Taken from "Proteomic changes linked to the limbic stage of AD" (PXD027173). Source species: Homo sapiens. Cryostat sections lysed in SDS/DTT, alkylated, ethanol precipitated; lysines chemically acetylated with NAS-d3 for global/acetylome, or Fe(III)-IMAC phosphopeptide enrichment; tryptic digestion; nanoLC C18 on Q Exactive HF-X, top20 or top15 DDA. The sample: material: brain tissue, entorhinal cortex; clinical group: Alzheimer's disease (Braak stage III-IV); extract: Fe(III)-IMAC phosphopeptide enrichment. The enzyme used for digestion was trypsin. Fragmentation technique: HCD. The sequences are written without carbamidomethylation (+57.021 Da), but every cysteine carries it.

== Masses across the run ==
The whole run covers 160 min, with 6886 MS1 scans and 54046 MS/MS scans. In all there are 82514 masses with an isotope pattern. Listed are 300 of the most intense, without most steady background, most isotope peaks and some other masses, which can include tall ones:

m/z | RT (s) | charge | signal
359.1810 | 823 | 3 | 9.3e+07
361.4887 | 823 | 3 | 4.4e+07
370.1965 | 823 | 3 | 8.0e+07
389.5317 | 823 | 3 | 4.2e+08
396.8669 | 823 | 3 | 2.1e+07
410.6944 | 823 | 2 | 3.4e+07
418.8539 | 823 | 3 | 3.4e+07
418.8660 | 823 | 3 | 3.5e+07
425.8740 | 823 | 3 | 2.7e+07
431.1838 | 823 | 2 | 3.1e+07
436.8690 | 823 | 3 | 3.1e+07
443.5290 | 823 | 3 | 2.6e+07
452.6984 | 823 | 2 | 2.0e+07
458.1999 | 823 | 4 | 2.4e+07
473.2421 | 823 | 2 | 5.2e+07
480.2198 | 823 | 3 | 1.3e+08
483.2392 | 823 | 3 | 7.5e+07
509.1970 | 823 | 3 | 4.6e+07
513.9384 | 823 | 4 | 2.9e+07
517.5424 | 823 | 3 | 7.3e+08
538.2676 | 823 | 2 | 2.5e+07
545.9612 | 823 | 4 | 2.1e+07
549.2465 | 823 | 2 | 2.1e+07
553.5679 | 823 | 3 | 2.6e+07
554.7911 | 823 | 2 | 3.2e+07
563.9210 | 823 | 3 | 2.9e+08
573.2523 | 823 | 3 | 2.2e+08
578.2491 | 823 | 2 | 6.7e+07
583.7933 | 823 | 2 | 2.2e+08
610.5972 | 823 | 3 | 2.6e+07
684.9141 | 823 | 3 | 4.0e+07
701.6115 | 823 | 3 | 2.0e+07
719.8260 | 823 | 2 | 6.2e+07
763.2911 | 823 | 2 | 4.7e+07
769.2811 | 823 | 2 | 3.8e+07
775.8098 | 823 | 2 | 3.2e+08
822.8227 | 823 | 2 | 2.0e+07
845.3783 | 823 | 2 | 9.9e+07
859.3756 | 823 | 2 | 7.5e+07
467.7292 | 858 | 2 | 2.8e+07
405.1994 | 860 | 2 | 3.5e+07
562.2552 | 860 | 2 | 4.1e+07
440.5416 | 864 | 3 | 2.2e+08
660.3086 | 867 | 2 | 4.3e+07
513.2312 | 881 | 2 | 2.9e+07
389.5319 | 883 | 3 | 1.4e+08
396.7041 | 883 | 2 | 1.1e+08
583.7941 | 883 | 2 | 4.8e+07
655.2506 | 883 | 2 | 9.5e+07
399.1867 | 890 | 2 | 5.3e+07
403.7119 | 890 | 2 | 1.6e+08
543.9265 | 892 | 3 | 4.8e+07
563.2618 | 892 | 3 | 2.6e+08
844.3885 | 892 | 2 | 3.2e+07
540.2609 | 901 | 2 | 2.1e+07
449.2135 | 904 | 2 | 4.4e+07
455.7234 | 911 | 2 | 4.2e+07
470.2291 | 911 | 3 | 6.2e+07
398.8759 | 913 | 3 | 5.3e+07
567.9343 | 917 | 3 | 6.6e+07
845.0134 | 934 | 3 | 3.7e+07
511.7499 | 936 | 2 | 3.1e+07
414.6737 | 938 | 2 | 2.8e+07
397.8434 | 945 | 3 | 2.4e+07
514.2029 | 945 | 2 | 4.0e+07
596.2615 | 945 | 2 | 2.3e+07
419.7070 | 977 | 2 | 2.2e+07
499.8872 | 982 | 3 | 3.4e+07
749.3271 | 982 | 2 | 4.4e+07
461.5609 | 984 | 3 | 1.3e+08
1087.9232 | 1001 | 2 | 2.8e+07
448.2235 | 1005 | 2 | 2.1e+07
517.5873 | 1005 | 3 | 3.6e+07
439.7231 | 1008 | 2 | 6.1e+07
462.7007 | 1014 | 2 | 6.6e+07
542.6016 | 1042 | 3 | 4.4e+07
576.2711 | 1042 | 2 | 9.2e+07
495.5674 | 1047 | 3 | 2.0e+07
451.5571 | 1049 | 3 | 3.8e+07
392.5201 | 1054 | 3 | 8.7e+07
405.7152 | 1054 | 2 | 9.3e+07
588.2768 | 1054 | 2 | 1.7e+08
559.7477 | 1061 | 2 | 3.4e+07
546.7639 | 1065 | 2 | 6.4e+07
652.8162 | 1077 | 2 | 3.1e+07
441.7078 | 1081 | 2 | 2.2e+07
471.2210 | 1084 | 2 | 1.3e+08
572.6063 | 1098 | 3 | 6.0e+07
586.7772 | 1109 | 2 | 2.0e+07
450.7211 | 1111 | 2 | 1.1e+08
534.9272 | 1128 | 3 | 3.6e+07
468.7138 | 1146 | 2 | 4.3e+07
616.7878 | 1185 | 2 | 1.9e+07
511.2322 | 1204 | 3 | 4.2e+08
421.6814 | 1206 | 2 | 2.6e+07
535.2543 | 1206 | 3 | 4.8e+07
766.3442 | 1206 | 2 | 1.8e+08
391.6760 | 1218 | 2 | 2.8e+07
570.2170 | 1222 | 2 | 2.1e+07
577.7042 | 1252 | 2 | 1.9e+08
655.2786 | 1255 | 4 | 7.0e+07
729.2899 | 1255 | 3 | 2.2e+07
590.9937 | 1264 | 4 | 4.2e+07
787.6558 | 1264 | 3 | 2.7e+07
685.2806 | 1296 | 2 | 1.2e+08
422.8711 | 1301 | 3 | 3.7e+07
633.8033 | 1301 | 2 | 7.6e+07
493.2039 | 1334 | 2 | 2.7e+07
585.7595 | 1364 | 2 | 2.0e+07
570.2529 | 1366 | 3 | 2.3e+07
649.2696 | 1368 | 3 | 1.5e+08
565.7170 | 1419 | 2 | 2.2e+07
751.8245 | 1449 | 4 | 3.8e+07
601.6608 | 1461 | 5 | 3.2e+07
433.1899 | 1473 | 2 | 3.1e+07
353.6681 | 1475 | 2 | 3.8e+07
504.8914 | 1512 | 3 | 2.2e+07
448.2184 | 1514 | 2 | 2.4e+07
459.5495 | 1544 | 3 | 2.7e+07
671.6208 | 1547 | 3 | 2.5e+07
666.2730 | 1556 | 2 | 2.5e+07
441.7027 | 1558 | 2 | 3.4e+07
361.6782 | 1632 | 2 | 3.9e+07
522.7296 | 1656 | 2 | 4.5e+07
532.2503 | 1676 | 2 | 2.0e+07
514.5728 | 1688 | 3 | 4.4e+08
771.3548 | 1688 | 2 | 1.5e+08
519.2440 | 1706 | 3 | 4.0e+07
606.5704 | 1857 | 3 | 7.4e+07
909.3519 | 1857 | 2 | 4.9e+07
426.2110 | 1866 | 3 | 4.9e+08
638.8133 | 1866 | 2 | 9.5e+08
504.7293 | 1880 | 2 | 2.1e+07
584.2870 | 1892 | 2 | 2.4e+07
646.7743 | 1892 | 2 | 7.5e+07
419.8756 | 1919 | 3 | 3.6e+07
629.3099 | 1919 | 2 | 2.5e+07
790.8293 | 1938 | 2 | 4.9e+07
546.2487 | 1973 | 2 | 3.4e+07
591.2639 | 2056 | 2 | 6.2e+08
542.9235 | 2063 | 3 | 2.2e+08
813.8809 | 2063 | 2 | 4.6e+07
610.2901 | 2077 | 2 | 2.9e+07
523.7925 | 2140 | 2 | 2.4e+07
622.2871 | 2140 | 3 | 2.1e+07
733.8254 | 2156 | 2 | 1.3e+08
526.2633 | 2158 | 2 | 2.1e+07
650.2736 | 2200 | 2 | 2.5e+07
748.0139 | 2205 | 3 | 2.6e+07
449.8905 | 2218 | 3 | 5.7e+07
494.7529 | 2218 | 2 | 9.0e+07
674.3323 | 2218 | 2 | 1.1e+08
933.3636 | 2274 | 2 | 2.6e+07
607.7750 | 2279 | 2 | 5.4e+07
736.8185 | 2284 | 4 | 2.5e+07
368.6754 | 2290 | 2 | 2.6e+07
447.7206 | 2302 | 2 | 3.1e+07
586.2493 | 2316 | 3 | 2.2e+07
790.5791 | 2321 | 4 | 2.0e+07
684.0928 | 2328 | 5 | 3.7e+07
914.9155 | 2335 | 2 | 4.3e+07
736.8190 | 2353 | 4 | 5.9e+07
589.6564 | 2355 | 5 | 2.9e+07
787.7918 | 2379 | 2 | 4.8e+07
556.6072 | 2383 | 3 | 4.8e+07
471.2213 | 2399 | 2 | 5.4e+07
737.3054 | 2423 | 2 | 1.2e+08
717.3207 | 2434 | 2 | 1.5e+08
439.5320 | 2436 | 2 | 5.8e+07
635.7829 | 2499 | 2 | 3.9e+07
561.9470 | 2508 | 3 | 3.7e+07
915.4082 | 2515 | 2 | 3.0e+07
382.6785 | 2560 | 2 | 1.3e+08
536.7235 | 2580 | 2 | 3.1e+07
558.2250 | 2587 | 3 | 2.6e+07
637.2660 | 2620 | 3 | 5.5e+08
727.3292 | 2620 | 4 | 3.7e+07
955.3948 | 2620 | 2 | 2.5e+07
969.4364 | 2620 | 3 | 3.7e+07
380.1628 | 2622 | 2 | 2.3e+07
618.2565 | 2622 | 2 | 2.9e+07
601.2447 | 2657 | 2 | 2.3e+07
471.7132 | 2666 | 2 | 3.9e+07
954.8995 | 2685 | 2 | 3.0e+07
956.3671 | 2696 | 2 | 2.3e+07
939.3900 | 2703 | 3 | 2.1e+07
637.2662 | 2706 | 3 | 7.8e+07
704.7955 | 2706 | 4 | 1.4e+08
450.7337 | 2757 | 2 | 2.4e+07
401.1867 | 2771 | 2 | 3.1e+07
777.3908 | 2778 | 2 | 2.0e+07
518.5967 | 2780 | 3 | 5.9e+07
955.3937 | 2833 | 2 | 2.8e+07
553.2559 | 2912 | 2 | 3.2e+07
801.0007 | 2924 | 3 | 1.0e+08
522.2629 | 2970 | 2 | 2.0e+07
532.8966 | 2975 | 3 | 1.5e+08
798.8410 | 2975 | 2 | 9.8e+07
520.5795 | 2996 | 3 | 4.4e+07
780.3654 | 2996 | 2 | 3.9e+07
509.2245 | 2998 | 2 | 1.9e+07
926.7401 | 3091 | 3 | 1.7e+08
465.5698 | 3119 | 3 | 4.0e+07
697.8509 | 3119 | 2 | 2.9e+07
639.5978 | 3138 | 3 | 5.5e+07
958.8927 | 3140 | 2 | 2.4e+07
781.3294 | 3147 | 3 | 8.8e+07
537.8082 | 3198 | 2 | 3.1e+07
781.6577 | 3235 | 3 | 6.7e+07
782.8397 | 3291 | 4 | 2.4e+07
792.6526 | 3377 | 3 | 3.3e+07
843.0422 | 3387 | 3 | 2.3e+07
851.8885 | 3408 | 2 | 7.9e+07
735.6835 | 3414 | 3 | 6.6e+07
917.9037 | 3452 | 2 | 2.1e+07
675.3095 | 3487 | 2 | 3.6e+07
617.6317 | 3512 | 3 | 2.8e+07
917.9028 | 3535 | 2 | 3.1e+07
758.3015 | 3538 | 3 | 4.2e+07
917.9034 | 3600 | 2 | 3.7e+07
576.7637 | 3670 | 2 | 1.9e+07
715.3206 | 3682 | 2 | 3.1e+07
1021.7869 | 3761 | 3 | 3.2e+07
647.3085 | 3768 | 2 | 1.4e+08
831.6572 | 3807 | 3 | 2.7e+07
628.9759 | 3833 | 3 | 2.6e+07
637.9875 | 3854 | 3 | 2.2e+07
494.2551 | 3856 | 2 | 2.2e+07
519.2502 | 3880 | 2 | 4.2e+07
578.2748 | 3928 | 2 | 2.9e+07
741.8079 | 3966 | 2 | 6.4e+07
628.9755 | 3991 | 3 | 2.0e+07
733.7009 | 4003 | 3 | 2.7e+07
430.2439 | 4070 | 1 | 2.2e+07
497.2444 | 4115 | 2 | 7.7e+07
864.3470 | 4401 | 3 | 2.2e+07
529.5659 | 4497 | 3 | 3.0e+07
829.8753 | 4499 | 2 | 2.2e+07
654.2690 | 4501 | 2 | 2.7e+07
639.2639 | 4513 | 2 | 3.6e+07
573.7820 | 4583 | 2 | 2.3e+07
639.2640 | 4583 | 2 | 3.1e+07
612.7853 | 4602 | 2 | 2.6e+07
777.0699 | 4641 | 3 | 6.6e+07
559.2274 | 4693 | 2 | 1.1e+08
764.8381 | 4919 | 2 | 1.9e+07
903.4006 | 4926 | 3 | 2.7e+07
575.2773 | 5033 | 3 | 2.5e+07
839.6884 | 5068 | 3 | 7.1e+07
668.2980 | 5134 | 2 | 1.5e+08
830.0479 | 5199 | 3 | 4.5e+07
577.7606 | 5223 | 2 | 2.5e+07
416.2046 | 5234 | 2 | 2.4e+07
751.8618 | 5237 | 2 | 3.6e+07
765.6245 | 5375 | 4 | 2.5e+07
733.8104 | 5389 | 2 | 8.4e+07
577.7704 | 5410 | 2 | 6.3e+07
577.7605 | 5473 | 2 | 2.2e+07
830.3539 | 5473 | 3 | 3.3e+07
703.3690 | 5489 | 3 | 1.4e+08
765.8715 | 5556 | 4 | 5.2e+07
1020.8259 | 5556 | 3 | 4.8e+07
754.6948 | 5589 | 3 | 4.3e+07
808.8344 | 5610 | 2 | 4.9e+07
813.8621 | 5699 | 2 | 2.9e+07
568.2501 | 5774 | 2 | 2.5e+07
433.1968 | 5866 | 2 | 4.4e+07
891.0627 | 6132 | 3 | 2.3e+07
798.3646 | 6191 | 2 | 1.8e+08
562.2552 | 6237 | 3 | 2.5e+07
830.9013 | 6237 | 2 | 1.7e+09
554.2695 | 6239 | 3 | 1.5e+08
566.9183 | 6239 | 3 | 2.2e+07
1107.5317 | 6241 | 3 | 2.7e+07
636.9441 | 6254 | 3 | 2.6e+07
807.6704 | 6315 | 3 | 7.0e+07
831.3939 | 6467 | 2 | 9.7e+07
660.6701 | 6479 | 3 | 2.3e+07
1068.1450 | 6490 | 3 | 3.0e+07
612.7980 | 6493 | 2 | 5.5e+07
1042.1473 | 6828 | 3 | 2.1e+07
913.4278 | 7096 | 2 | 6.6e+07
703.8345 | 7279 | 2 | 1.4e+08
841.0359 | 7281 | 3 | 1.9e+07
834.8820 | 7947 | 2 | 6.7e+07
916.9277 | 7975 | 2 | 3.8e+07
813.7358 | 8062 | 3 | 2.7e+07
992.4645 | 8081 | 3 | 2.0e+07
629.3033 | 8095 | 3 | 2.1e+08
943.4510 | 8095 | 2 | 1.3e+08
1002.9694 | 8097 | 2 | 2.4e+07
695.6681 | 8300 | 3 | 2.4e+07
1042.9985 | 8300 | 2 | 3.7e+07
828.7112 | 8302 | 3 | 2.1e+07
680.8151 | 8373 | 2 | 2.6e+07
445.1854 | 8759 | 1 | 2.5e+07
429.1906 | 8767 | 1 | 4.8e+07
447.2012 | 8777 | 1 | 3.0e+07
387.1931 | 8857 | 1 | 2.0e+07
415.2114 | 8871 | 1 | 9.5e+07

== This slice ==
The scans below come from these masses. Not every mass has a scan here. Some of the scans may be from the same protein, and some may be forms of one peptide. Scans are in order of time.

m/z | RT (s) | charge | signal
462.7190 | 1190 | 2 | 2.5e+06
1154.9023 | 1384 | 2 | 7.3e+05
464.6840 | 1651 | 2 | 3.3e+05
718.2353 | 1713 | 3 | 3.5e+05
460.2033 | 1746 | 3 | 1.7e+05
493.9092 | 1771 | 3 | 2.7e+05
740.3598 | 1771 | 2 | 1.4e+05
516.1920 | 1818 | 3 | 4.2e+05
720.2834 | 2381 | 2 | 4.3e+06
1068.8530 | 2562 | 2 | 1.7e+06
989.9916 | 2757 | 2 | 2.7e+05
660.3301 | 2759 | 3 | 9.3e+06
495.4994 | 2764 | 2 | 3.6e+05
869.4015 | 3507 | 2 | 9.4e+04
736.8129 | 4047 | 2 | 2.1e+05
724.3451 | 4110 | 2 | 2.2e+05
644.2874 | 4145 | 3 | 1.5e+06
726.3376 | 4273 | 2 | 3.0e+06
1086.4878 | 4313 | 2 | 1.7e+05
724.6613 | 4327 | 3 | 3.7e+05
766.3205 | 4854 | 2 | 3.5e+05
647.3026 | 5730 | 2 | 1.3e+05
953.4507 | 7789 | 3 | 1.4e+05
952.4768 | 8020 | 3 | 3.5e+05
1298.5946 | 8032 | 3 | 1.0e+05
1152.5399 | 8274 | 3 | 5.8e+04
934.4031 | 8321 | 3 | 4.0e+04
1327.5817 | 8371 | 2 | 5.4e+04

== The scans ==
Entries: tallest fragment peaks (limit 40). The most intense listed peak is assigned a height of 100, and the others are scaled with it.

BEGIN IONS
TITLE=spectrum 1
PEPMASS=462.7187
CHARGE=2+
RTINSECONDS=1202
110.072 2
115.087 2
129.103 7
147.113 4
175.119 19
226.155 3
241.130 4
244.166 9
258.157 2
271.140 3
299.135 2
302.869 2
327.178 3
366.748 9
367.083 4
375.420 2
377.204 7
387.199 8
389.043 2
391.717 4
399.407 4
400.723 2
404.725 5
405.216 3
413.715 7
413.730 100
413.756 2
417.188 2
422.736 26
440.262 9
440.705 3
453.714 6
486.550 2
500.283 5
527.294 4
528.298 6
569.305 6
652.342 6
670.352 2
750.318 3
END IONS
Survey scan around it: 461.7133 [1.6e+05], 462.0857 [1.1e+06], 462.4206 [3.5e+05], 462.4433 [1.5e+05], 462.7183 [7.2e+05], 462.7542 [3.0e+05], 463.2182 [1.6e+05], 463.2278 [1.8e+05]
Assigned peaks: y1 = 175.119 | b2-NH3 = 241.130 | b2 = 258.157 | b3-H3PO4 = 327.178 | y3 = 387.199 | parent-H3PO4++ = 413.730 | b4-H3PO4 = 440.262 | parent-H2O++ = 453.714 | y4 = 500.283 | y5-H3PO4 = 569.305 | b6-H3PO4 = 652.342 | b6 = 750.318
Suggested sequence: TRS[+79.9663]LPDR [98%]
From: Dematin (DMTN, Q08495)

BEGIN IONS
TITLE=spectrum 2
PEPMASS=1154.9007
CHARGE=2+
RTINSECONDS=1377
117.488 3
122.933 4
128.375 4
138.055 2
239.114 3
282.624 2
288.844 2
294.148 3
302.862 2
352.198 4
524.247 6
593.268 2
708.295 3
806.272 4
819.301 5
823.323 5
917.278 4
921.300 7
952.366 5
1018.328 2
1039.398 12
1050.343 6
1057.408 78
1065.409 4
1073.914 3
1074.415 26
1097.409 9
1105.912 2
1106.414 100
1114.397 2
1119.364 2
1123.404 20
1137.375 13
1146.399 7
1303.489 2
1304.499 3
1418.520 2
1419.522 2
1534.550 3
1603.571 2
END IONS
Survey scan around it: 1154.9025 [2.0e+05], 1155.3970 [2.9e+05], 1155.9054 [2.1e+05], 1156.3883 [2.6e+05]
Assigned peaks: y2 = 294.148 | parent-H3PO4++ = 1105.912 | parent-NH3++ = 1146.399 | b11 = 1303.489 | b11 13C = 1304.499 | b12 = 1418.520 | b12 13C = 1419.522
Suggested sequence: RGAEEEEEEEDDDS[+79.9663]GEEM[+15.9949]K [60%]
From: Dematin (DMTN, Q08495), if the peptide is right

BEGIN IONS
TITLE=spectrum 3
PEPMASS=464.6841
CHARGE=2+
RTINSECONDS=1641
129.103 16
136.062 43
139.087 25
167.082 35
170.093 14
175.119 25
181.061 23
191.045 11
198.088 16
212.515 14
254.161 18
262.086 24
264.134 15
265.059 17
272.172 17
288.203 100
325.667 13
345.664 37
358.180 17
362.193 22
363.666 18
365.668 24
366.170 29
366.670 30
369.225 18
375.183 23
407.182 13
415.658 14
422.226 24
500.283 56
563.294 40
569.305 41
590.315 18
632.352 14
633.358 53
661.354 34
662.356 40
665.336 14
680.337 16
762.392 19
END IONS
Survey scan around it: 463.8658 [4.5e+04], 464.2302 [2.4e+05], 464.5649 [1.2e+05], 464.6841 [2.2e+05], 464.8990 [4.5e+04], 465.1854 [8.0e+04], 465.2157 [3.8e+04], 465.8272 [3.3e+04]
Assigned peaks: y1 = 175.119 | b2-CH4SO = 198.088 | b2 = 262.086 | y2 = 288.203 | y4 = 500.283 | y5-H3PO4 = 569.305
Suggested sequence: NM[+15.9949]S[+79.9663]PDLR [99%]
From: Gamma-adducin (ADD3, Q9UEY8)

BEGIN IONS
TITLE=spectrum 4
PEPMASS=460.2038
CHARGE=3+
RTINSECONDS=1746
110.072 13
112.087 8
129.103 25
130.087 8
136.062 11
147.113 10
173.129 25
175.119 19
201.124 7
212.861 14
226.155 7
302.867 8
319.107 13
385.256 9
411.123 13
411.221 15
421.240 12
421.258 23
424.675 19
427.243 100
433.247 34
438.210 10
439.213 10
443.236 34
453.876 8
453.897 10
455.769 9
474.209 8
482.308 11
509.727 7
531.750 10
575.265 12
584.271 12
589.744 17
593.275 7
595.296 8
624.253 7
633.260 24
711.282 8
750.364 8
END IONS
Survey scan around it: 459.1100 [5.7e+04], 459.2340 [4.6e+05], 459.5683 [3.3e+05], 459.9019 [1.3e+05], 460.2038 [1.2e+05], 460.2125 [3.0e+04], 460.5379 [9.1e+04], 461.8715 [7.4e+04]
Assigned peaks: immonium H = 110.072 | immonium R-NH3 = 112.087 | a2 = 173.129 | y1 = 175.119 | b2 = 201.124 | internal SCA = 319.107 | y8++ = 424.675 | y5 = 443.236 | y9++ = 474.209 | y10++ = 509.727 | y12-H3PO4++ = 584.271 | y11++ = 589.744 | y12-H2O++ = 624.253 | y12++ = 633.260 | y7 = 711.282 | y8-H3PO4 = 750.364
Suggested sequence: LSCAVHTS[+79.9663]PGGGR [85%] / LSCAVHT[+79.9663]SPGGGR [10%]
Too few site-determining ions to place the modification firmly.
From: Phospholipid phosphatase-related protein type 4 (PLPPR4, Q7Z2D5)

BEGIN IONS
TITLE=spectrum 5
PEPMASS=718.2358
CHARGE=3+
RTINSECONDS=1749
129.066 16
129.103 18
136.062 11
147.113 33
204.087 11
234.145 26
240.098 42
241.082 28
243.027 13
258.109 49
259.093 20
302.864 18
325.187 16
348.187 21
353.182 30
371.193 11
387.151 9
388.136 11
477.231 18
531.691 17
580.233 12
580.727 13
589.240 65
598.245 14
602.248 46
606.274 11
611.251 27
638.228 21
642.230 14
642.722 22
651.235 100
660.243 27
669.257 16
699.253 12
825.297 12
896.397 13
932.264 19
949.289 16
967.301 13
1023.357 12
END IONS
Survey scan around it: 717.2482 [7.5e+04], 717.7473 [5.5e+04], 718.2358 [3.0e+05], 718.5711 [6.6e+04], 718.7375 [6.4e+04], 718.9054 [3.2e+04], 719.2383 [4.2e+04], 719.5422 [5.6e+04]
Assigned peaks: b2 = 129.066 | y1-H2O = 129.103 | y1 = 147.113 | b3-H2O = 240.098 | b3 = 258.109 | b4 = 387.151 | y9-H3PO4 = 1023.357
Suggested sequence: GAEEEEEEEDDDS[+79.9663]GEEM[+15.9949]K [90%]
From: Dematin (DMTN, Q08495)

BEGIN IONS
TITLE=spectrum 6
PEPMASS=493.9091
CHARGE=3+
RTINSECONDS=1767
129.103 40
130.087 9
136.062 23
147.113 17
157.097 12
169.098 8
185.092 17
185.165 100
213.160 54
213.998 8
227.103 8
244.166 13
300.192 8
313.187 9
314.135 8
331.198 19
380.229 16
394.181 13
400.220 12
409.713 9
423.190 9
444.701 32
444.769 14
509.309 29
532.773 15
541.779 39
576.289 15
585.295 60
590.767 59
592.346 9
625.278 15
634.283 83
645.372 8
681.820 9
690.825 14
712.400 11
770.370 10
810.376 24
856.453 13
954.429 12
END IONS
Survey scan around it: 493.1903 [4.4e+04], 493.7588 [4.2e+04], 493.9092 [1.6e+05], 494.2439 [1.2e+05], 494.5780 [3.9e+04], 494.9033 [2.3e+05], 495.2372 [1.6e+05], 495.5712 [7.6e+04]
Assigned peaks: y1-H2O = 129.103 | y1-NH3 = 130.087 | y1 = 147.113 | y3-H2O++ = 157.097 | internal SP = 185.092 | a2 = 185.165 | b2 = 213.160 | internal PE = 227.103 | b3 = 300.192 | y3-H2O = 313.187 | internal SPE = 314.135 | y3 = 331.198 | y11+++ = 394.181 | y4-H3PO4 = 400.220 | y12+++ = 423.190 | y11-H3PO4++ = 541.779 | y12-H3PO4++ = 585.295 | y11++ = 590.767 | y12-H2O++ = 625.278 | y12++ = 634.283 | y13-H2O++ = 681.820 | y13++ = 690.825 | y7-H3PO4 = 712.400 | y7 = 810.376 | y9-H3PO4 = 856.453 | y9 = 954.429
Suggested sequence: VLSPEGSPSKS[+79.9663]PSK [95%]
From: Gamma-adducin (ADD3, Q9UEY8)

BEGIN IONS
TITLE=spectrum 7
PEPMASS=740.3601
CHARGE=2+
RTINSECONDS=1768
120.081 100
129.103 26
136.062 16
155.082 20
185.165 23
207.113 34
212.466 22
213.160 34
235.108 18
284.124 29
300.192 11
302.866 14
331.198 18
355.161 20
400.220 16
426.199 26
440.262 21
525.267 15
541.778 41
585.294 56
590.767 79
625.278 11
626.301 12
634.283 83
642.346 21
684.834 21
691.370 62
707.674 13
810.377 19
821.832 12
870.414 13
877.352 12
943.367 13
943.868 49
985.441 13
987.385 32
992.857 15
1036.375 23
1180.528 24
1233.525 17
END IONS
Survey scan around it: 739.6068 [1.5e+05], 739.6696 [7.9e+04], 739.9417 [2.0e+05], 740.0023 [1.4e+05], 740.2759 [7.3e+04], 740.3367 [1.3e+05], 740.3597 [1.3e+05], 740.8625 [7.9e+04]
The same neutral mass as scan 6, in a different charge state and at about the same time. Shared peaks include scan 6's b2, b3, y3, y7, y11++ and y12++.
Assigned peaks: y1-H2O = 129.103 | a2 = 185.165 | b2 = 213.160 | internal PEG = 284.124 | b3 = 300.192 | y3 = 331.198 | y4-H3PO4 = 400.220 | y11-H3PO4++ = 541.778 | y12-H3PO4++ = 585.294 | y11++ = 590.767 | y12-H2O++ = 625.278 | y12++ = 634.283 | parent-H3PO4++ = 691.370 | y7 = 810.377 | y11 = 1180.528
Suggested sequence: VLSPEGSPSKS[+79.9663]PSK [85%]
From: Gamma-adducin (ADD3, Q9UEY8)

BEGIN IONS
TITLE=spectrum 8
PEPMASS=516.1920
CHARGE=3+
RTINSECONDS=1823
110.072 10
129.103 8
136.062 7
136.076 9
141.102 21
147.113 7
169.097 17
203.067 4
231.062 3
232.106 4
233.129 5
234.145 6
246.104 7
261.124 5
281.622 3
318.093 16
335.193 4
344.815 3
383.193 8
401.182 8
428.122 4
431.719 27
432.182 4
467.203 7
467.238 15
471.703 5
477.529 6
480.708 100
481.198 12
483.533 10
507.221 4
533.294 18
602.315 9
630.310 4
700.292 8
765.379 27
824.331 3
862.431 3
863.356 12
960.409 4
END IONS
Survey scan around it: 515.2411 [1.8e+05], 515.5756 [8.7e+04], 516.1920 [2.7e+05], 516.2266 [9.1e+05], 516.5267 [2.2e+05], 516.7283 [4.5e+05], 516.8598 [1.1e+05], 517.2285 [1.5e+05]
Assigned peaks: immonium H = 110.072 | y2-H3PO4 = 203.067 | b4++ = 246.104 | b5++ = 281.622 | y3-H3PO4 = 318.093 | b8++ = 481.198 | parent-H3PO4+++ = 483.533 | b7 = 824.331
Suggested sequence: HSEHAFDHAVDS[+79.9663]D [99%]
From: Ectonucleoside triphosphate diphosphohydrolase 3 (ENTPD3, O75355)

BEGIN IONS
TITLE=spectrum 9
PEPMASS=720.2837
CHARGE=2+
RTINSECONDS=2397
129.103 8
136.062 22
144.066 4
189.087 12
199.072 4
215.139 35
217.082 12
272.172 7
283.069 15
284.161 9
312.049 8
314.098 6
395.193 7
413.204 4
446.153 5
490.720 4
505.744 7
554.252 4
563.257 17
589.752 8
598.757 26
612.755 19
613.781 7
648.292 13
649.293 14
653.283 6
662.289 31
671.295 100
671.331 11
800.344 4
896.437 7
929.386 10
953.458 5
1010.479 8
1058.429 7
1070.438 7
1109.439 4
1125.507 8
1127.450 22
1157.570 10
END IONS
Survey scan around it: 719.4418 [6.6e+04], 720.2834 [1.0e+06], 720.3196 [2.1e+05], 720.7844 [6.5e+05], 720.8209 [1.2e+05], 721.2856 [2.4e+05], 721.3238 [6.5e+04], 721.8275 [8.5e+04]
Assigned peaks: a2 = 189.087 | b2-H2O = 199.072 | y2 = 215.139 | b2 = 217.082 | y3-H3PO4 = 284.161 | b3-H2O = 314.098 | y4-H3PO4 = 413.204 | b5 = 446.153 | y10-H3PO4++ = 505.744 | y11-H3PO4++ = 563.257 | b12-H3PO4++ = 612.755 | y12-H3PO4++ = 613.781 | b7 = 671.295 | b8 = 800.344 | y8-H3PO4 = 896.437 | b9 = 929.386 | y9-H3PO4 = 953.458 | y10-H3PO4 = 1010.479 | b10 = 1058.429 | y11-H3PO4 = 1125.507 | b11-H3PO4 = 1127.450
Suggested sequence: DTDGGPKEEES[+79.9663]PV [99%]
From: Monocarboxylate transporter 1 (SLC16A1, P53985)

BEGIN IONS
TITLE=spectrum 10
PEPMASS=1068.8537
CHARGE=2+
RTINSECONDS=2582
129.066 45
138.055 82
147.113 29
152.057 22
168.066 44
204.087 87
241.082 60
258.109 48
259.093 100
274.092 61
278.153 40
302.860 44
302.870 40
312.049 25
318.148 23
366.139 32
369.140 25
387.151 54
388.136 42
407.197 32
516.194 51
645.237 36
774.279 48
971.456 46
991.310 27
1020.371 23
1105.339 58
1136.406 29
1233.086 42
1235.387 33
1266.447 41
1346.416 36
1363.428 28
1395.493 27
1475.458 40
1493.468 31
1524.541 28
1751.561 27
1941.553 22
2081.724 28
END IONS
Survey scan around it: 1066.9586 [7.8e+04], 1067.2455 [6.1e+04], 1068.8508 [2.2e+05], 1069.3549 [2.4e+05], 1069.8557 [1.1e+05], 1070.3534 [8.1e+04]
Compared with scan 5, the neutral mass is about 15.99 Da lighter. The peaks in common include scan 5's b2, b3, b4 and y1.
Assigned peaks: b2 = 129.066 | y1 = 147.113 | b3 = 258.109 | y2 = 278.153 | b4-H2O = 369.140 | b4 = 387.151 | internal EEE = 388.136 | y3 = 407.197 | b5 = 516.194 | b6 = 645.237 | b7 = 774.279 | y9 = 1105.339 | y10-H3PO4 = 1136.406 | y11 = 1363.428
Suggested sequence: GAEEEEEEEDDDS[+79.9663]GEEMK [99%]
From: Dematin (DMTN, Q08495)

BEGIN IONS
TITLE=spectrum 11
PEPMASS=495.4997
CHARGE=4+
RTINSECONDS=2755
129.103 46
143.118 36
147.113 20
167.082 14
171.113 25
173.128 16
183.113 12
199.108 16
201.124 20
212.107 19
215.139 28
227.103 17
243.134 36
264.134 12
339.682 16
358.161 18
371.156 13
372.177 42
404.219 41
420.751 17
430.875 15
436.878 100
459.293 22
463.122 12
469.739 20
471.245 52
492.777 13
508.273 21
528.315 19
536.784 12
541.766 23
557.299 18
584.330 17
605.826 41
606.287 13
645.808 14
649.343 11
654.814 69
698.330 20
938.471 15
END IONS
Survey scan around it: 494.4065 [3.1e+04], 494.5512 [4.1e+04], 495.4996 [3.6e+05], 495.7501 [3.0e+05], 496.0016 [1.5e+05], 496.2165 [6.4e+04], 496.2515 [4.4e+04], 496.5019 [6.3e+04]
Assigned peaks: y1-H2O = 129.103 | y1 = 147.113 | internal LS-CO = 173.128 | internal LS-H2O = 183.113 | internal PE-CO = 199.108 | internal LS = 201.124 | a2 = 215.139 | internal PE = 227.103 | b2 = 243.134 | internal EEV = 358.161 | internal SPEG = 371.156 | b3 = 372.177 | y8-H3PO4++ = 420.751 | y12+++ = 436.878 | y4 = 459.293 | y8++ = 469.739 | b4 = 471.245 | y10-H3PO4++ = 492.777 | y5-H3PO4 = 528.315 | y10++ = 541.766 | y11-H3PO4++ = 557.299 | b5 = 584.330 | y12-H3PO4++ = 605.826 | y11++ = 606.287 | y12-H2O++ = 645.808 | y13-H3PO4++ = 649.343 | y12++ = 654.814 | y13++ = 698.330 | y8 = 938.471
Suggested sequence: IEEVLSPEGSPSKS[+79.9663]PSKK [95%]
From: Gamma-adducin (ADD3, Q9UEY8)

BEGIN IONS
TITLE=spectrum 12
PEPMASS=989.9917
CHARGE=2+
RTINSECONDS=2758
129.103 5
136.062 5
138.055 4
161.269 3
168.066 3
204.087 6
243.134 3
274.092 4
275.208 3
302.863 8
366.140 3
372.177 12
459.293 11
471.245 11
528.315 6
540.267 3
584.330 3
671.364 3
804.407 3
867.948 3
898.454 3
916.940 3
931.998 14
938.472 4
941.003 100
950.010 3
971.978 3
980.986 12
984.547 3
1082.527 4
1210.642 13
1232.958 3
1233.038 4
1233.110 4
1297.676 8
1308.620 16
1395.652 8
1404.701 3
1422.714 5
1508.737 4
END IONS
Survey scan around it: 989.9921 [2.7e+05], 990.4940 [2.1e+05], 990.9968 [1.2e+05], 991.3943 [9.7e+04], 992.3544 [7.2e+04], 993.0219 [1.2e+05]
The same neutral mass as scan 11, in a different charge state and at about the same time. The peaks in common include scan 11's b2, b3, b4, b5, y4 and y8.
Assigned peaks: y1-H2O = 129.103 | b2 = 243.134 | y2 = 275.208 | b3 = 372.177 | y4 = 459.293 | b4 = 471.245 | y5-H3PO4 = 528.315 | b5 = 584.330 | b6 = 671.364 | y15++ = 804.407 | b17-H3PO4++ = 867.948 | b17++ = 916.940 | y8 = 938.472 | parent-H3PO4++ = 941.003 | parent-H2O++ = 980.986 | y10-H3PO4 = 984.547 | y10 = 1082.527 | y12-H3PO4 = 1210.642 | y13-H3PO4 = 1297.676 | y12 = 1308.620 | y13 = 1395.652 | b14-H3PO4 = 1422.714 | y14 = 1508.737
Suggested sequence: IEEVLSPEGSPSKS[+79.9663]PSKK [95%]
From: Gamma-adducin (ADD3, Q9UEY8)

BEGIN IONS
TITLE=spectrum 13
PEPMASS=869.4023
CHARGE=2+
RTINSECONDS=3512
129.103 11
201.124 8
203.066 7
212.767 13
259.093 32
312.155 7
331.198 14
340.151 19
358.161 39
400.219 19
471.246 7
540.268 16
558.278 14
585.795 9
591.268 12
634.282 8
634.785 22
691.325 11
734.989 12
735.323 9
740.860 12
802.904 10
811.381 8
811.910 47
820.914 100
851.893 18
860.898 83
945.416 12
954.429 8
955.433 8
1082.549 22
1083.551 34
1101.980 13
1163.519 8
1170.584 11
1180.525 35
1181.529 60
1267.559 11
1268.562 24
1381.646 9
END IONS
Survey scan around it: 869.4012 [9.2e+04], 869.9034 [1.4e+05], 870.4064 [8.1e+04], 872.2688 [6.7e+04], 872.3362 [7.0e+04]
Against scan 7, this peptide measures about 258.08 Da heavier. Shared peaks include scan 7's y3, y11 and y12++. Shifted by that mass: that scan's b2 to 471.246 (b4 here), b3 to 558.278 (b5 here).
Assigned peaks: y1-H2O = 129.103 | internal LS = 201.124 | b2 = 259.093 | y3 = 331.198 | b3-H2O = 340.151 | b3 = 358.161 | y4-H3PO4 = 400.219 | b4 = 471.246 | b5-H2O = 540.268 | b5 = 558.278 | y12++ = 634.282 | y9 = 954.429 | y9 13C = 955.433 | y11-H3PO4 = 1082.549 | y11 = 1180.525 | y12 = 1267.559
Suggested sequence: EEVLSPEGSPSKS[+79.9663]PSK [85%]
From: Gamma-adducin (ADD3, Q9UEY8)

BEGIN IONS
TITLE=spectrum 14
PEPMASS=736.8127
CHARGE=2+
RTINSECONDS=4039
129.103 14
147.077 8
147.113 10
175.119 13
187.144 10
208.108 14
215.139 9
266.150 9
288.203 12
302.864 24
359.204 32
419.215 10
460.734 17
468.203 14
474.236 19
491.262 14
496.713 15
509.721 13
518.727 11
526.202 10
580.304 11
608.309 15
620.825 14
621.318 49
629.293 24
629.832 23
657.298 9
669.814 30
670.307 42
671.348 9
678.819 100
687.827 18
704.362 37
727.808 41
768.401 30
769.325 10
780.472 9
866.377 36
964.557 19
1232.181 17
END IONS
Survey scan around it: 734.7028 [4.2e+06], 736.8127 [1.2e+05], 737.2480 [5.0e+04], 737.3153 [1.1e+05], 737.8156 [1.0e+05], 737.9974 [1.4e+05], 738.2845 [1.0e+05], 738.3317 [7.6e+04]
Assigned peaks: y1 = 175.119 | b2-H2O = 208.108 | y3 = 359.204 | y9-H3PO4++ = 468.203 | y10-H3PO4++ = 518.727 | y4 = 526.202 | y7-H3PO4 = 671.348 | parent-H3PO4++ = 687.827 | parent-H2O++ = 727.808 | y8-H3PO4 = 768.401 | y7 = 769.325 | y8 = 866.377
Suggested sequence: QPLTS[+79.9663]PGSVS[+79.9663]PSR [95%]
From: Dematin (DMTN, Q08495)

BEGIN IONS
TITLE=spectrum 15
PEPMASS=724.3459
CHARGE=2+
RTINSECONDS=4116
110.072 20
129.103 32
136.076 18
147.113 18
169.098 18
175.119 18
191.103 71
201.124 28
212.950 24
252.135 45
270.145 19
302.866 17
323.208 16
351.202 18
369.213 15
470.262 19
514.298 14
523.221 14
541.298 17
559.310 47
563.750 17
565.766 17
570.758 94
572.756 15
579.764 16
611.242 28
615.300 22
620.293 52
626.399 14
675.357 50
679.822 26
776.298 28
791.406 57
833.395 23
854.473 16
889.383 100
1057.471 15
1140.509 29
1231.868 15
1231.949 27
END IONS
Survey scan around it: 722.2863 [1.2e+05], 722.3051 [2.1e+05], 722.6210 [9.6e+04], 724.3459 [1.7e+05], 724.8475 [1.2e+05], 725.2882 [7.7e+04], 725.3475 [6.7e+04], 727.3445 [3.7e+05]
Assigned peaks: immonium H = 110.072 | internal PA = 169.098 | y2 = 191.103 | internal TV = 201.124 | internal PAT-H2O = 252.135 | internal PAT = 270.145 | internal PATV = 369.213 | internal PATVT = 470.262 | y6-H2O = 541.298 | y6 = 559.310 | b10-H2O++ = 570.758 | b10++ = 579.764 | b11-H2O++ = 620.293 | parent-H3PO4++ = 675.357 | b12++ = 679.822 | b6 = 776.298 | b7-H3PO4 = 791.406 | b7 = 889.383 | b9 = 1057.471 | b10-H2O = 1140.509
Suggested sequence: HKS[+79.9663]DVEIPATVTA [99%]
From: Gamma-adducin (ADD3, Q9UEY8)

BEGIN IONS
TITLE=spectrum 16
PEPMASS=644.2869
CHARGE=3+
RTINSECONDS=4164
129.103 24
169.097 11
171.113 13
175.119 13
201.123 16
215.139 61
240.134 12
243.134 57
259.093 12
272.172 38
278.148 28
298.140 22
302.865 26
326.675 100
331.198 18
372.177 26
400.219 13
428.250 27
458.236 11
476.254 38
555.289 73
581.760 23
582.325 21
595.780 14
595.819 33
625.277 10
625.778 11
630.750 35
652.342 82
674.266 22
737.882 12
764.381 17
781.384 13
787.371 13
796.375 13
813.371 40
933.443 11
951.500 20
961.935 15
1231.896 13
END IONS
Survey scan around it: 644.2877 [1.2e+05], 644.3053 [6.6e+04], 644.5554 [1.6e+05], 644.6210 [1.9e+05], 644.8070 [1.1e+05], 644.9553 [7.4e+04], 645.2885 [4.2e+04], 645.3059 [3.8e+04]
Relative to scan 11, the neutral mass is about 48.13 Da lighter. Shared peaks include that scan's b2 and b3. Shifted by that mass, divided by the ion's charge: that scan's y12++ to 630.750 (y11++ here), y13++ to 674.266 (y12++ here).
Assigned peaks: y1-H2O = 129.103 | a2 = 215.139 | b2 = 243.134 | y3 = 331.198 | b3 = 372.177 | y4-H3PO4 = 400.219 | y11-H3PO4++ = 581.760 | y12-H3PO4++ = 625.277 | y12-H3PO4++ 13C = 625.778 | y11++ = 630.750 | y12++ = 674.266
Suggested sequence: IEEVLSPEGS[+79.9663]PSKS[+79.9663]PSK [70%] / IEEVLSPEGSPS[+79.9663]KS[+79.9663]PSK [15%]
Too few site-determining ions to place the modification firmly.
From: Gamma-adducin (ADD3, Q9UEY8)

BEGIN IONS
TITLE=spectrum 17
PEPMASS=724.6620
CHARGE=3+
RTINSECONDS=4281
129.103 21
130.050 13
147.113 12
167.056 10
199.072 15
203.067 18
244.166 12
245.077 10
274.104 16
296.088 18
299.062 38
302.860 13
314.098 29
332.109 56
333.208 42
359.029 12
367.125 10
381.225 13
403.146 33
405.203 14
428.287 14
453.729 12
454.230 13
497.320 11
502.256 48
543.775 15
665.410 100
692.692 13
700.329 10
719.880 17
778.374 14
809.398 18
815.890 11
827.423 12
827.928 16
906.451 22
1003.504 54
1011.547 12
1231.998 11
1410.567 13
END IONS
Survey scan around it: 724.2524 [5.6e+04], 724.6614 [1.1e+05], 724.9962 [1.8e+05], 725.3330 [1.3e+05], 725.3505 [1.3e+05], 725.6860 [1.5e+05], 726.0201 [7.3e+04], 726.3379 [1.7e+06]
Assigned peaks: y1-H2O = 129.103 | b1 = 130.050 | y1 = 147.113 | b2-H2O = 199.072 | internal SD = 203.067 | internal SDA = 274.104 | b3-H2O = 314.098 | b3 = 332.109 | y3 = 381.225 | b4 = 403.146 | y7++ = 405.203 | y8++ = 453.729 | y8++ 13C = 454.230 | y9++ = 502.256 | y10-H3PO4++ = 543.775 | y7 = 809.398 | y8 = 906.451 | y9 = 1003.504
Suggested sequence: [+42.0106]-SSDASQGVITT[+79.9663]PPPPSM[+15.9949]PHK [85%]
From: Gamma-adducin (ADD3, Q9UEY8)

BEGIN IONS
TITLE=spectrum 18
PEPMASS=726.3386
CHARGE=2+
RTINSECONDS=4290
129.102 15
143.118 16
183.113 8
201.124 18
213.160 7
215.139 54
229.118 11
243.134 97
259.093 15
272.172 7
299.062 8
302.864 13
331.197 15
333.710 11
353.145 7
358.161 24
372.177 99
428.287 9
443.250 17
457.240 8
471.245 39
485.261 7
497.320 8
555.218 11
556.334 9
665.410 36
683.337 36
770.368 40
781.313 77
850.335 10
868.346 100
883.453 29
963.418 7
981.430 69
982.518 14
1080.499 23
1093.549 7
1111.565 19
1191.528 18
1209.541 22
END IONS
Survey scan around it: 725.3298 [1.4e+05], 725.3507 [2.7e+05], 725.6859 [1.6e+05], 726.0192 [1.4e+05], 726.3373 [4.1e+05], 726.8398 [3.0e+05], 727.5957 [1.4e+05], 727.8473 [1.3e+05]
Against scan 12, the neutral mass is about 527.31 Da lighter. Recurring here: that scan's b2, b3 and b4. Shifted by that mass: that scan's y10 to 555.218 (y5 here), y12 to 781.313 (y7 here), y13 to 868.346 (y8 here), y14 to 981.430 (y9 here).
Assigned peaks: y1-H2O = 129.102 | internal LS-H2O = 183.113 | internal LS = 201.124 | internal VL = 213.160 | a2 = 215.139 | internal EV = 229.118 | b2 = 243.134 | internal EE = 259.093 | y3 = 331.197 | internal EEV = 358.161 | b3 = 372.177 | a4 = 443.250 | y5-H3PO4 = 457.240 | b4 = 471.245 | y5 = 555.218 | y7-H3PO4 = 683.337 | y8-H3PO4 = 770.368 | y7 = 781.313 | y8-H2O = 850.335 | y8 = 868.346 | y9-H3PO4 = 883.453 | y9-H2O = 963.418 | y9 = 981.430 | y10-H3PO4 = 982.518 | y10 = 1080.499 | y11-H3PO4 = 1111.565 | y11-H2O = 1191.528 | y11 = 1209.541
Suggested sequence: IEEVLSPEGS[+79.9663]PSK [95%]
From: Gamma-adducin (ADD3, Q9UEY8)

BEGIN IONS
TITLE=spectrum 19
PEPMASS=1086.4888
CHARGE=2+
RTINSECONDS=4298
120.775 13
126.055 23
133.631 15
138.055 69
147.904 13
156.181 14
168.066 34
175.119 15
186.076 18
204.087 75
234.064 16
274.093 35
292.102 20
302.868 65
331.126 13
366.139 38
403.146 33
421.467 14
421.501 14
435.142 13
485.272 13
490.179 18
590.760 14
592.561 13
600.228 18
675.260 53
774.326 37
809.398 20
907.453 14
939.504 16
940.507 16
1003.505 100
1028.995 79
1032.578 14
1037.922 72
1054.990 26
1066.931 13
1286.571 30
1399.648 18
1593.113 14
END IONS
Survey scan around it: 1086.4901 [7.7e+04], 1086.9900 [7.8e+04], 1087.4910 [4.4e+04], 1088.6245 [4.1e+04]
The same neutral mass as scan 17, in a different charge state and at about the same time. Shared peaks include that scan's b4, y7 and y9.
Assigned peaks: b4 = 403.146 | b5 = 490.179 | b6-H2O = 600.228 | b7 = 675.260 | b8 = 774.326 | y7 = 809.398 | y9-CH4SO = 939.504 | y9-CH4SO 13C = 940.507 | y9 = 1003.505
Suggested sequence: [+42.0106]-SSDASQGVITT[+79.9663]PPPPSM[+15.9949]PHK [75%] / [+42.0106]-SSDASQGVIT[+79.9663]TPPPPSM[+15.9949]PHK [15%]
Too few site-determining ions to place the modification firmly.
From: Gamma-adducin (ADD3, Q9UEY8)

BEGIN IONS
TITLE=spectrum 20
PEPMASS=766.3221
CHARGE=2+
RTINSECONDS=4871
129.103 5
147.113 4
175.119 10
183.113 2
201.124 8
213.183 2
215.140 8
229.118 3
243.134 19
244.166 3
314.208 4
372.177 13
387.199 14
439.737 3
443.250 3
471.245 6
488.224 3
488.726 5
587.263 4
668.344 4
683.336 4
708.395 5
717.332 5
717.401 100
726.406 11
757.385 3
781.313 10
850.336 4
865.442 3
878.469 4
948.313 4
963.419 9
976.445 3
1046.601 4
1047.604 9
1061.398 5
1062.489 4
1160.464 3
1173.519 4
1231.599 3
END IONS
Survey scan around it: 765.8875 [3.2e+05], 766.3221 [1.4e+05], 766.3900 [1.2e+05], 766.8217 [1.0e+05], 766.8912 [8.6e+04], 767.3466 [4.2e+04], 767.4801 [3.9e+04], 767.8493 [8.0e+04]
Relative to scan 18, this peptide measures about 79.97 Da heavier. Recurring here: scan 18's b2, b3, b4 and y7. Moved by the same mass: that scan's y8 to 948.313, y9 to 1061.398, y10 to 1160.464.
Assigned peaks: y1-H2O = 129.103 | y1 = 147.113 | a2 = 215.140 | b2 = 243.134 | b3 = 372.177 | a4 = 443.250 | b4 = 471.245 | y7-H3PO4 = 683.336 | parent-H3PO4++ = 717.332 | y7 = 781.313 | y8-H3PO4 = 850.336 | y8 = 948.313 | y9-H3PO4 = 963.419 | y9 = 1061.398 | y10-H3PO4 = 1062.489 | y10 = 1160.464
Suggested sequence: IEEVLS[+79.9663]PEGS[+79.9663]PSK [70%] / IEEVLS[+79.9663]PEGSPS[+79.9663]K [30%]
Too few site-determining ions to place the modification firmly.
From: Gamma-adducin (ADD3, Q9UEY8)

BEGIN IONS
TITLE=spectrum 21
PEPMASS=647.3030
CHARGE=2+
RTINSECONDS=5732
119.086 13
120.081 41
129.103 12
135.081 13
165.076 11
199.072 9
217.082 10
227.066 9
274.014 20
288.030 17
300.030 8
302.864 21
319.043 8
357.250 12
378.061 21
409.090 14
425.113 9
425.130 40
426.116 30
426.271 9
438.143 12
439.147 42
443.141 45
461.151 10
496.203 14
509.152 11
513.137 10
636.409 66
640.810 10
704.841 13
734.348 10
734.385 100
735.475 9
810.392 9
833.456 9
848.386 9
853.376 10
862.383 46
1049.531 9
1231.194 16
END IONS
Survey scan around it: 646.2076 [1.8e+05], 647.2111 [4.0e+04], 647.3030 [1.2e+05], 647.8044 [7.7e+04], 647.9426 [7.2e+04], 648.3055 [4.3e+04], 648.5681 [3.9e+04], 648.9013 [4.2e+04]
Assigned peaks: y1-H2O = 129.103 | a2 = 217.082 | b2-H2O = 227.066 | y3 = 357.250 | y4-H3PO4 = 426.271 | b4-H2O = 443.141 | b4 = 461.151 | y6-H3PO4 = 636.409 | y6 = 734.385 | y7-H3PO4 = 735.475 | y7 = 833.456 | y9 = 1049.531
Suggested sequence: EDDTVPLS[+79.9663]PLK [99%]
From: Gamma-adducin (ADD3, Q9UEY8)

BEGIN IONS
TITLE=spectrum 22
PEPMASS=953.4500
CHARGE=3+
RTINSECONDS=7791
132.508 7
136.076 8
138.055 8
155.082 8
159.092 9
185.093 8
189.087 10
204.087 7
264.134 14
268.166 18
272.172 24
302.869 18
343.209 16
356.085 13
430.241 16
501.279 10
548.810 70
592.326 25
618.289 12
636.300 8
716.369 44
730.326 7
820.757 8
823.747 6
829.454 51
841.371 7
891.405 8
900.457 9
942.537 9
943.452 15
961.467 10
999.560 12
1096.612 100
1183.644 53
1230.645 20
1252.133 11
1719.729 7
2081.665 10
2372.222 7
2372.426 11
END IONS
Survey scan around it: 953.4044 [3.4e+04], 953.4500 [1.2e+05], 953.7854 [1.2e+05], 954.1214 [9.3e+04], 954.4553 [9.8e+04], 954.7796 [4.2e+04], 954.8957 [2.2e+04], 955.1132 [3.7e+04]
Assigned peaks: internal PG = 155.082 | immonium W = 159.092 | internal PS = 185.093 | b2 = 189.087 | internal PGI = 268.166 | y2 = 272.172 | y3 = 343.209 | b3 = 356.085 | y4 = 430.241 | y5 = 501.279 | y11++ = 548.810 | y12++ = 592.326 | b7-H3PO4 = 636.300 | y7 = 716.369 | y8 = 829.454 | y9 = 942.537 | b10-H3PO4 = 961.467 | y10 = 999.560 | y11 = 1096.612 | y12 = 1183.644
Suggested sequence: STS[+79.9663]PPPSPEVWADSRSPGIISQASAPR via the M+1 peak [80%]
From: Dematin (DMTN, Q08495), if the peptide is right

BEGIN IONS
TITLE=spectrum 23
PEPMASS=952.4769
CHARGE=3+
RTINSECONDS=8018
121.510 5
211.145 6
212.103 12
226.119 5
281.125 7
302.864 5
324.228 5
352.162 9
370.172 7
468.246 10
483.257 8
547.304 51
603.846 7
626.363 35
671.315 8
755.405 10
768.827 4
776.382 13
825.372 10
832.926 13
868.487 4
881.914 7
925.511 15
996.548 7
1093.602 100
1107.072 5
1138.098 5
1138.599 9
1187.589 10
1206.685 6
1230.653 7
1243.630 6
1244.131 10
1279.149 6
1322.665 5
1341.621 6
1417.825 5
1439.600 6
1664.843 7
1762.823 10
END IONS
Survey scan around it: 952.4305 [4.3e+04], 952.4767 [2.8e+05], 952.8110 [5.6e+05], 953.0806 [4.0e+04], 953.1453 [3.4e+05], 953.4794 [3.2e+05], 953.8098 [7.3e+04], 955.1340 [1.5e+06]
Assigned peaks: internal PL = 211.145 | b2 = 212.103 | internal PAG = 226.119 | b3-H2O = 281.125 | internal PLL = 324.228 | b4-H2O = 352.162 | b4 = 370.172 | internal PAGLE = 468.246 | b5 = 483.257 | y11++ = 547.304 | y12++ = 603.846 | y6 = 626.363 | b13-H3PO4++ = 671.315 | y7 = 755.405 | b14++ = 768.827 | b15-H3PO4++ = 776.382 | b15++ = 825.372 | b16-H3PO4++ = 832.926 | y8 = 868.487 | b16++ = 881.914 | y9 = 925.511 | y10 = 996.548 | y11 = 1093.602 | y21++ = 1107.072 | y22-H3PO4++ = 1138.098 | y22-H3PO4++ 13C = 1138.599 | y12 = 1206.685 | y23++ = 1243.630 | y23++ 13C = 1244.131 | y24++ = 1279.149 | y25++ = 1322.665 | b13-H3PO4 = 1341.621 | b13 = 1439.600 | b16-H3PO4 = 1664.843 | b16 = 1762.823
Suggested sequence: NPSALCS[+79.9663]GSRLSEPLLPAGLEPGSPLR [35%] / NPSALCSGS[+79.9663]RLSEPLLPAGLEPGSPLR [35%] / NPSALCSGSRLS[+79.9663]EPLLPAGLEPGSPLR [30%]
Too few site-determining ions to place the modification firmly.
From: Isoform 3 of Protein tweety homolog 1 (TTYH1, Q9H313-3)

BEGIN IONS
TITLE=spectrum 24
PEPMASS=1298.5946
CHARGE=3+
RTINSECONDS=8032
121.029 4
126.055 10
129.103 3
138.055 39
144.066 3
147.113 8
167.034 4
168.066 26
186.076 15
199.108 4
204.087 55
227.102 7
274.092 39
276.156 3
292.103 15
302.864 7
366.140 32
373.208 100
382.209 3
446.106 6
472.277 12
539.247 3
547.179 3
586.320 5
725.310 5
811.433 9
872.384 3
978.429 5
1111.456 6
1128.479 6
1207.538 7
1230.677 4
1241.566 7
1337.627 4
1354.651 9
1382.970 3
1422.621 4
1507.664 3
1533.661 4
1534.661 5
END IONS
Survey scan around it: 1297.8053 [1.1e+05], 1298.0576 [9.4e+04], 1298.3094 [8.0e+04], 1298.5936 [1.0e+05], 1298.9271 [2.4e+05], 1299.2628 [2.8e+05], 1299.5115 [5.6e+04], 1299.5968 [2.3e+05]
Assigned peaks: y1-H2O = 129.103 | y1 = 147.113 | internal PE-CO = 199.108 | internal PE = 227.102 | y2 = 276.156 | y3 = 373.208 | y4 = 472.277 | b5-NH3 = 539.247 | y5 = 586.320 | b7-NH3 = 725.310 | y7 = 811.433 | y8 = 978.429 | b10-NH3 = 1111.456 | b10 = 1128.479 | y10 = 1207.538 | b11 = 1241.566 | b12-NH3 = 1337.627 | b12 = 1354.651 | y12 = 1422.621 | y13-NH3 = 1533.661 | y13-NH3 13C = 1534.661
Suggested sequence: QQGLEDAEQELLSDDASSVSQIQSQTQS[+79.9663]PQNVPEK [90%]
From: Gamma-adducin (ADD3, Q9UEY8)

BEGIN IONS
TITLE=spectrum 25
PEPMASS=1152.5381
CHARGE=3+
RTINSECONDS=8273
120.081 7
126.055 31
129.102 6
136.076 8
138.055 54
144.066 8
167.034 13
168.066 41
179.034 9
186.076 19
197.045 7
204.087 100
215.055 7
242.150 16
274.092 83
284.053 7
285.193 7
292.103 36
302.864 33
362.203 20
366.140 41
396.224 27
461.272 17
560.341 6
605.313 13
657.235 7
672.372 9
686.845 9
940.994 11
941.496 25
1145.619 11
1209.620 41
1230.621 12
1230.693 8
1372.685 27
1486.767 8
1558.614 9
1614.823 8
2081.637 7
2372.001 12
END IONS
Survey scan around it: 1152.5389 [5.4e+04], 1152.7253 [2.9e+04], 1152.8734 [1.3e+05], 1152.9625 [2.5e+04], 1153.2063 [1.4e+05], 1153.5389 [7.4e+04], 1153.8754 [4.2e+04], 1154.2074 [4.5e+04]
Assigned peaks: immonium F = 120.081 | y1-H2O = 129.102 | immonium Y = 136.076 | b2 = 242.150 | y3 = 362.203 | internal PGLQ = 396.224 | y4 = 461.272 | y5 = 560.341 | y10++ = 605.313 | internal PGLQIY = 672.372 | y11++ = 686.845 | y16++ = 940.994 | y10-CH4SO = 1145.619 | y10 = 1209.620 | y11 = 1372.685
Suggested sequence: LQSTEFS[+79.9663]PSGSETGSPGLQIYPYEM[+15.9949]LVVTNK [30%] / LQSTEFSPSGSETGS[+79.9663]PGLQIYPYEM[+15.9949]LVVTNK [10%] / LQS[+79.9663]TEFSPSGSETGSPGLQIYPYEM[+15.9949]LVVTNK [5%]
Too few site-determining ions to place the modification firmly.
From: a variant or close relative of Dematin (DMTN, Q08495), if the peptide is right

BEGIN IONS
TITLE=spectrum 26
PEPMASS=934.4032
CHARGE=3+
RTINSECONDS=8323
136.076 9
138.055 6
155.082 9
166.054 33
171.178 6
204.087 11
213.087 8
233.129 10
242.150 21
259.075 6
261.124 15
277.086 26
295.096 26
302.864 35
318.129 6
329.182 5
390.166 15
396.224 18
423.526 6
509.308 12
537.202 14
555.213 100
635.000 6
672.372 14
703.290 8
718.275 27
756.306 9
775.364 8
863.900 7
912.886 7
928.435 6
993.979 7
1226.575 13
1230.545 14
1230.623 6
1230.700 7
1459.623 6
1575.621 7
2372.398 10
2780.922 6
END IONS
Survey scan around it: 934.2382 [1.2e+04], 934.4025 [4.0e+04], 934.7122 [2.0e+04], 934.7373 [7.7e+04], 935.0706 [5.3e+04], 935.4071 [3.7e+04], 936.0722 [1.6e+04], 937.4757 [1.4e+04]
Assigned peaks: immonium Y = 136.076 | internal PG = 155.082 | y1 = 166.054 | internal YP-CO = 233.129 | b2 = 242.150 | internal YP = 261.124 | y2-H2O = 277.086 | y2 = 295.096 | internal STE = 318.129 | b3 = 329.182 | internal PYE = 390.166 | internal PGLQ = 396.224 | internal PGLQI = 509.308 | y4-H2O = 537.202 | y4 = 555.213 | internal PGLQIY = 672.372 | y5 = 718.275 | b7-H3PO4 = 775.364 | y10 = 1226.575 | b15 = 1575.621
Suggested sequence: LQSTEFS[+79.9663]PSGSETGSPGLQIYPYEM[+15.9949] [45%] / LQSTEFSPSGSETGS[+79.9663]PGLQIYPYEM[+15.9949] [15%] / LQSTEFSPSGS[+79.9663]ETGSPGLQIYPYEM[+15.9949] [10%] / LQSTEFSPS[+79.9663]GSETGSPGLQIYPYEM[+15.9949] [5%]
Too few site-determining ions to place the modification firmly.
From: a variant or close relative of Dematin (DMTN, Q08495), if the peptide is right

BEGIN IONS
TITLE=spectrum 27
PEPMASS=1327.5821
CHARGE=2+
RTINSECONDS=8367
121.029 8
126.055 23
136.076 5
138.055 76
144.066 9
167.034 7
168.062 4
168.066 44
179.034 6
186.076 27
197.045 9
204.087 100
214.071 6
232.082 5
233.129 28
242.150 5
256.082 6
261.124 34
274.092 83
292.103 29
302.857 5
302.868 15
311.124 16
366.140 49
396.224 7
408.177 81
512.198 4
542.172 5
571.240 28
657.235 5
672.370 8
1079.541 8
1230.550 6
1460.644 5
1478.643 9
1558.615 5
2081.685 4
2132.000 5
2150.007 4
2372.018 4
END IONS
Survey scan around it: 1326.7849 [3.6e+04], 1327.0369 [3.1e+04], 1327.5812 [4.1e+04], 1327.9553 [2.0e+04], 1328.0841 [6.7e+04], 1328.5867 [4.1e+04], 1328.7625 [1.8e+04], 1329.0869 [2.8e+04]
Assigned peaks: immonium Y = 136.076 | b2 = 242.150 | y2 = 311.124 | y3 = 408.177 | y4 = 571.240 | y9 = 1079.541
Suggested sequence: LQSTEFSPSGSETGS[+79.9663]PGLQIYPYE [35%] / LQSTEFS[+79.9663]PSGSETGSPGLQIYPYE [15%]
Too few site-determining ions to place the modification firmly.
From: a variant or close relative of Dematin (DMTN, Q08495), if the peptide is right

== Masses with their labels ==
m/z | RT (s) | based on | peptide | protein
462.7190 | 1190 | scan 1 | TRS[+79.9663]LPDR | DMTN
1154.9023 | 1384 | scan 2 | RGAEEEEEEEDDDS[+79.9663]GEEM[+15.9949]K (uncertain) | DMTN, if the peptide is right
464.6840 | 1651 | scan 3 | NM[+15.9949]S[+79.9663]PDLR | ADD3
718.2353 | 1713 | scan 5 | GAEEEEEEEDDDS[+79.9663]GEEM[+15.9949]K | DMTN
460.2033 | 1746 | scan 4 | LSCAVHTS[+79.9663]PGGGR (site uncertain) | PLPPR4
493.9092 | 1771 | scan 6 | VLSPEGSPSKS[+79.9663]PSK | ADD3
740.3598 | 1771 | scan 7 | VLSPEGSPSKS[+79.9663]PSK | ADD3
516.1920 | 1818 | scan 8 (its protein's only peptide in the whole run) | HSEHAFDHAVDS[+79.9663]D | ENTPD3 (rests on one peptide)
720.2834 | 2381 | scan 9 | DTDGGPKEEES[+79.9663]PV | SLC16A1
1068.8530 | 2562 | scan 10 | GAEEEEEEEDDDS[+79.9663]GEEMK | DMTN
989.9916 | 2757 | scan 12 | IEEVLSPEGSPSKS[+79.9663]PSKK | ADD3
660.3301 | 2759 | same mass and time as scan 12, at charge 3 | IEEVLSPEGSPSKS[+79.9663]PSKK | ADD3
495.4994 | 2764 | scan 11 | IEEVLSPEGSPSKS[+79.9663]PSKK | ADD3
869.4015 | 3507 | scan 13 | EEVLSPEGSPSKS[+79.9663]PSK | ADD3
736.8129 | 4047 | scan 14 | QPLTS[+79.9663]PGSVS[+79.9663]PSR | DMTN
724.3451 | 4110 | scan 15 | HKS[+79.9663]DVEIPATVTA | ADD3
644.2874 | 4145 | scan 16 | IEEVLSPEGS[+79.9663]PSKS[+79.9663]PSK (site uncertain) | ADD3
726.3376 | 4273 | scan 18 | IEEVLSPEGS[+79.9663]PSK | ADD3
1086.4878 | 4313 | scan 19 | [+42.0106]-SSDASQGVITT[+79.9663]PPPPSM[+15.9949]PHK (site uncertain) | ADD3
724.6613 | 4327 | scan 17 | [+42.0106]-SSDASQGVITT[+79.9663]PPPPSM[+15.9949]PHK | ADD3
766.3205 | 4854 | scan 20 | IEEVLS[+79.9663]PEGS[+79.9663]PSK (site uncertain) | ADD3
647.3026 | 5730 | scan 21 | EDDTVPLS[+79.9663]PLK | ADD3
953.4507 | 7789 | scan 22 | STS[+79.9663]PPPSPEVWADSRSPGIISQASAPR via the M+1 peak (uncertain) | DMTN, if the peptide is right
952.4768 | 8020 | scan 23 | NPSALCS[+79.9663]GSRLSEPLLPAGLEPGSPLR (site uncertain) | TTYH1
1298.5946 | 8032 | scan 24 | QQGLEDAEQELLSDDASSVSQIQSQTQS[+79.9663]PQNVPEK | ADD3
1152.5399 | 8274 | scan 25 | LQSTEFS[+79.9663]PSGSETGSPGLQIYPYEM[+15.9949]LVVTNK (only a guess) | a variant or close relative of DMTN, if the peptide is right
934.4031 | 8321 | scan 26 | LQSTEFS[+79.9663]PSGSETGSPGLQIYPYEM[+15.9949] (only a guess) | a variant or close relative of DMTN, if the peptide is right
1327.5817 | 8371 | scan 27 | LQSTEFSPSGSETGS[+79.9663]PGLQIYPYE (only a guess) | a variant or close relative of DMTN, if the peptide is right

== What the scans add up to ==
- Scans 1, 5, 10 and 14: 3 peptides of Dematin (DMTN, Q08495). These scans cover residues 7-19, 214-231 and 267-273 of its 405 residues. Scans 2, 22, 25, 26 and 27 may belong here too.
- Scans 3, 6, 7, 11, 12, 13, 15, 16, 17, 18, 19, 20, 21 and 24: 10 peptides of Gamma-adducin (ADD3, Q9UEY8). These scans cover residues 2-21, 40-46, 400-412, 416-426, 573-607 and 668-685 of its 706 residues.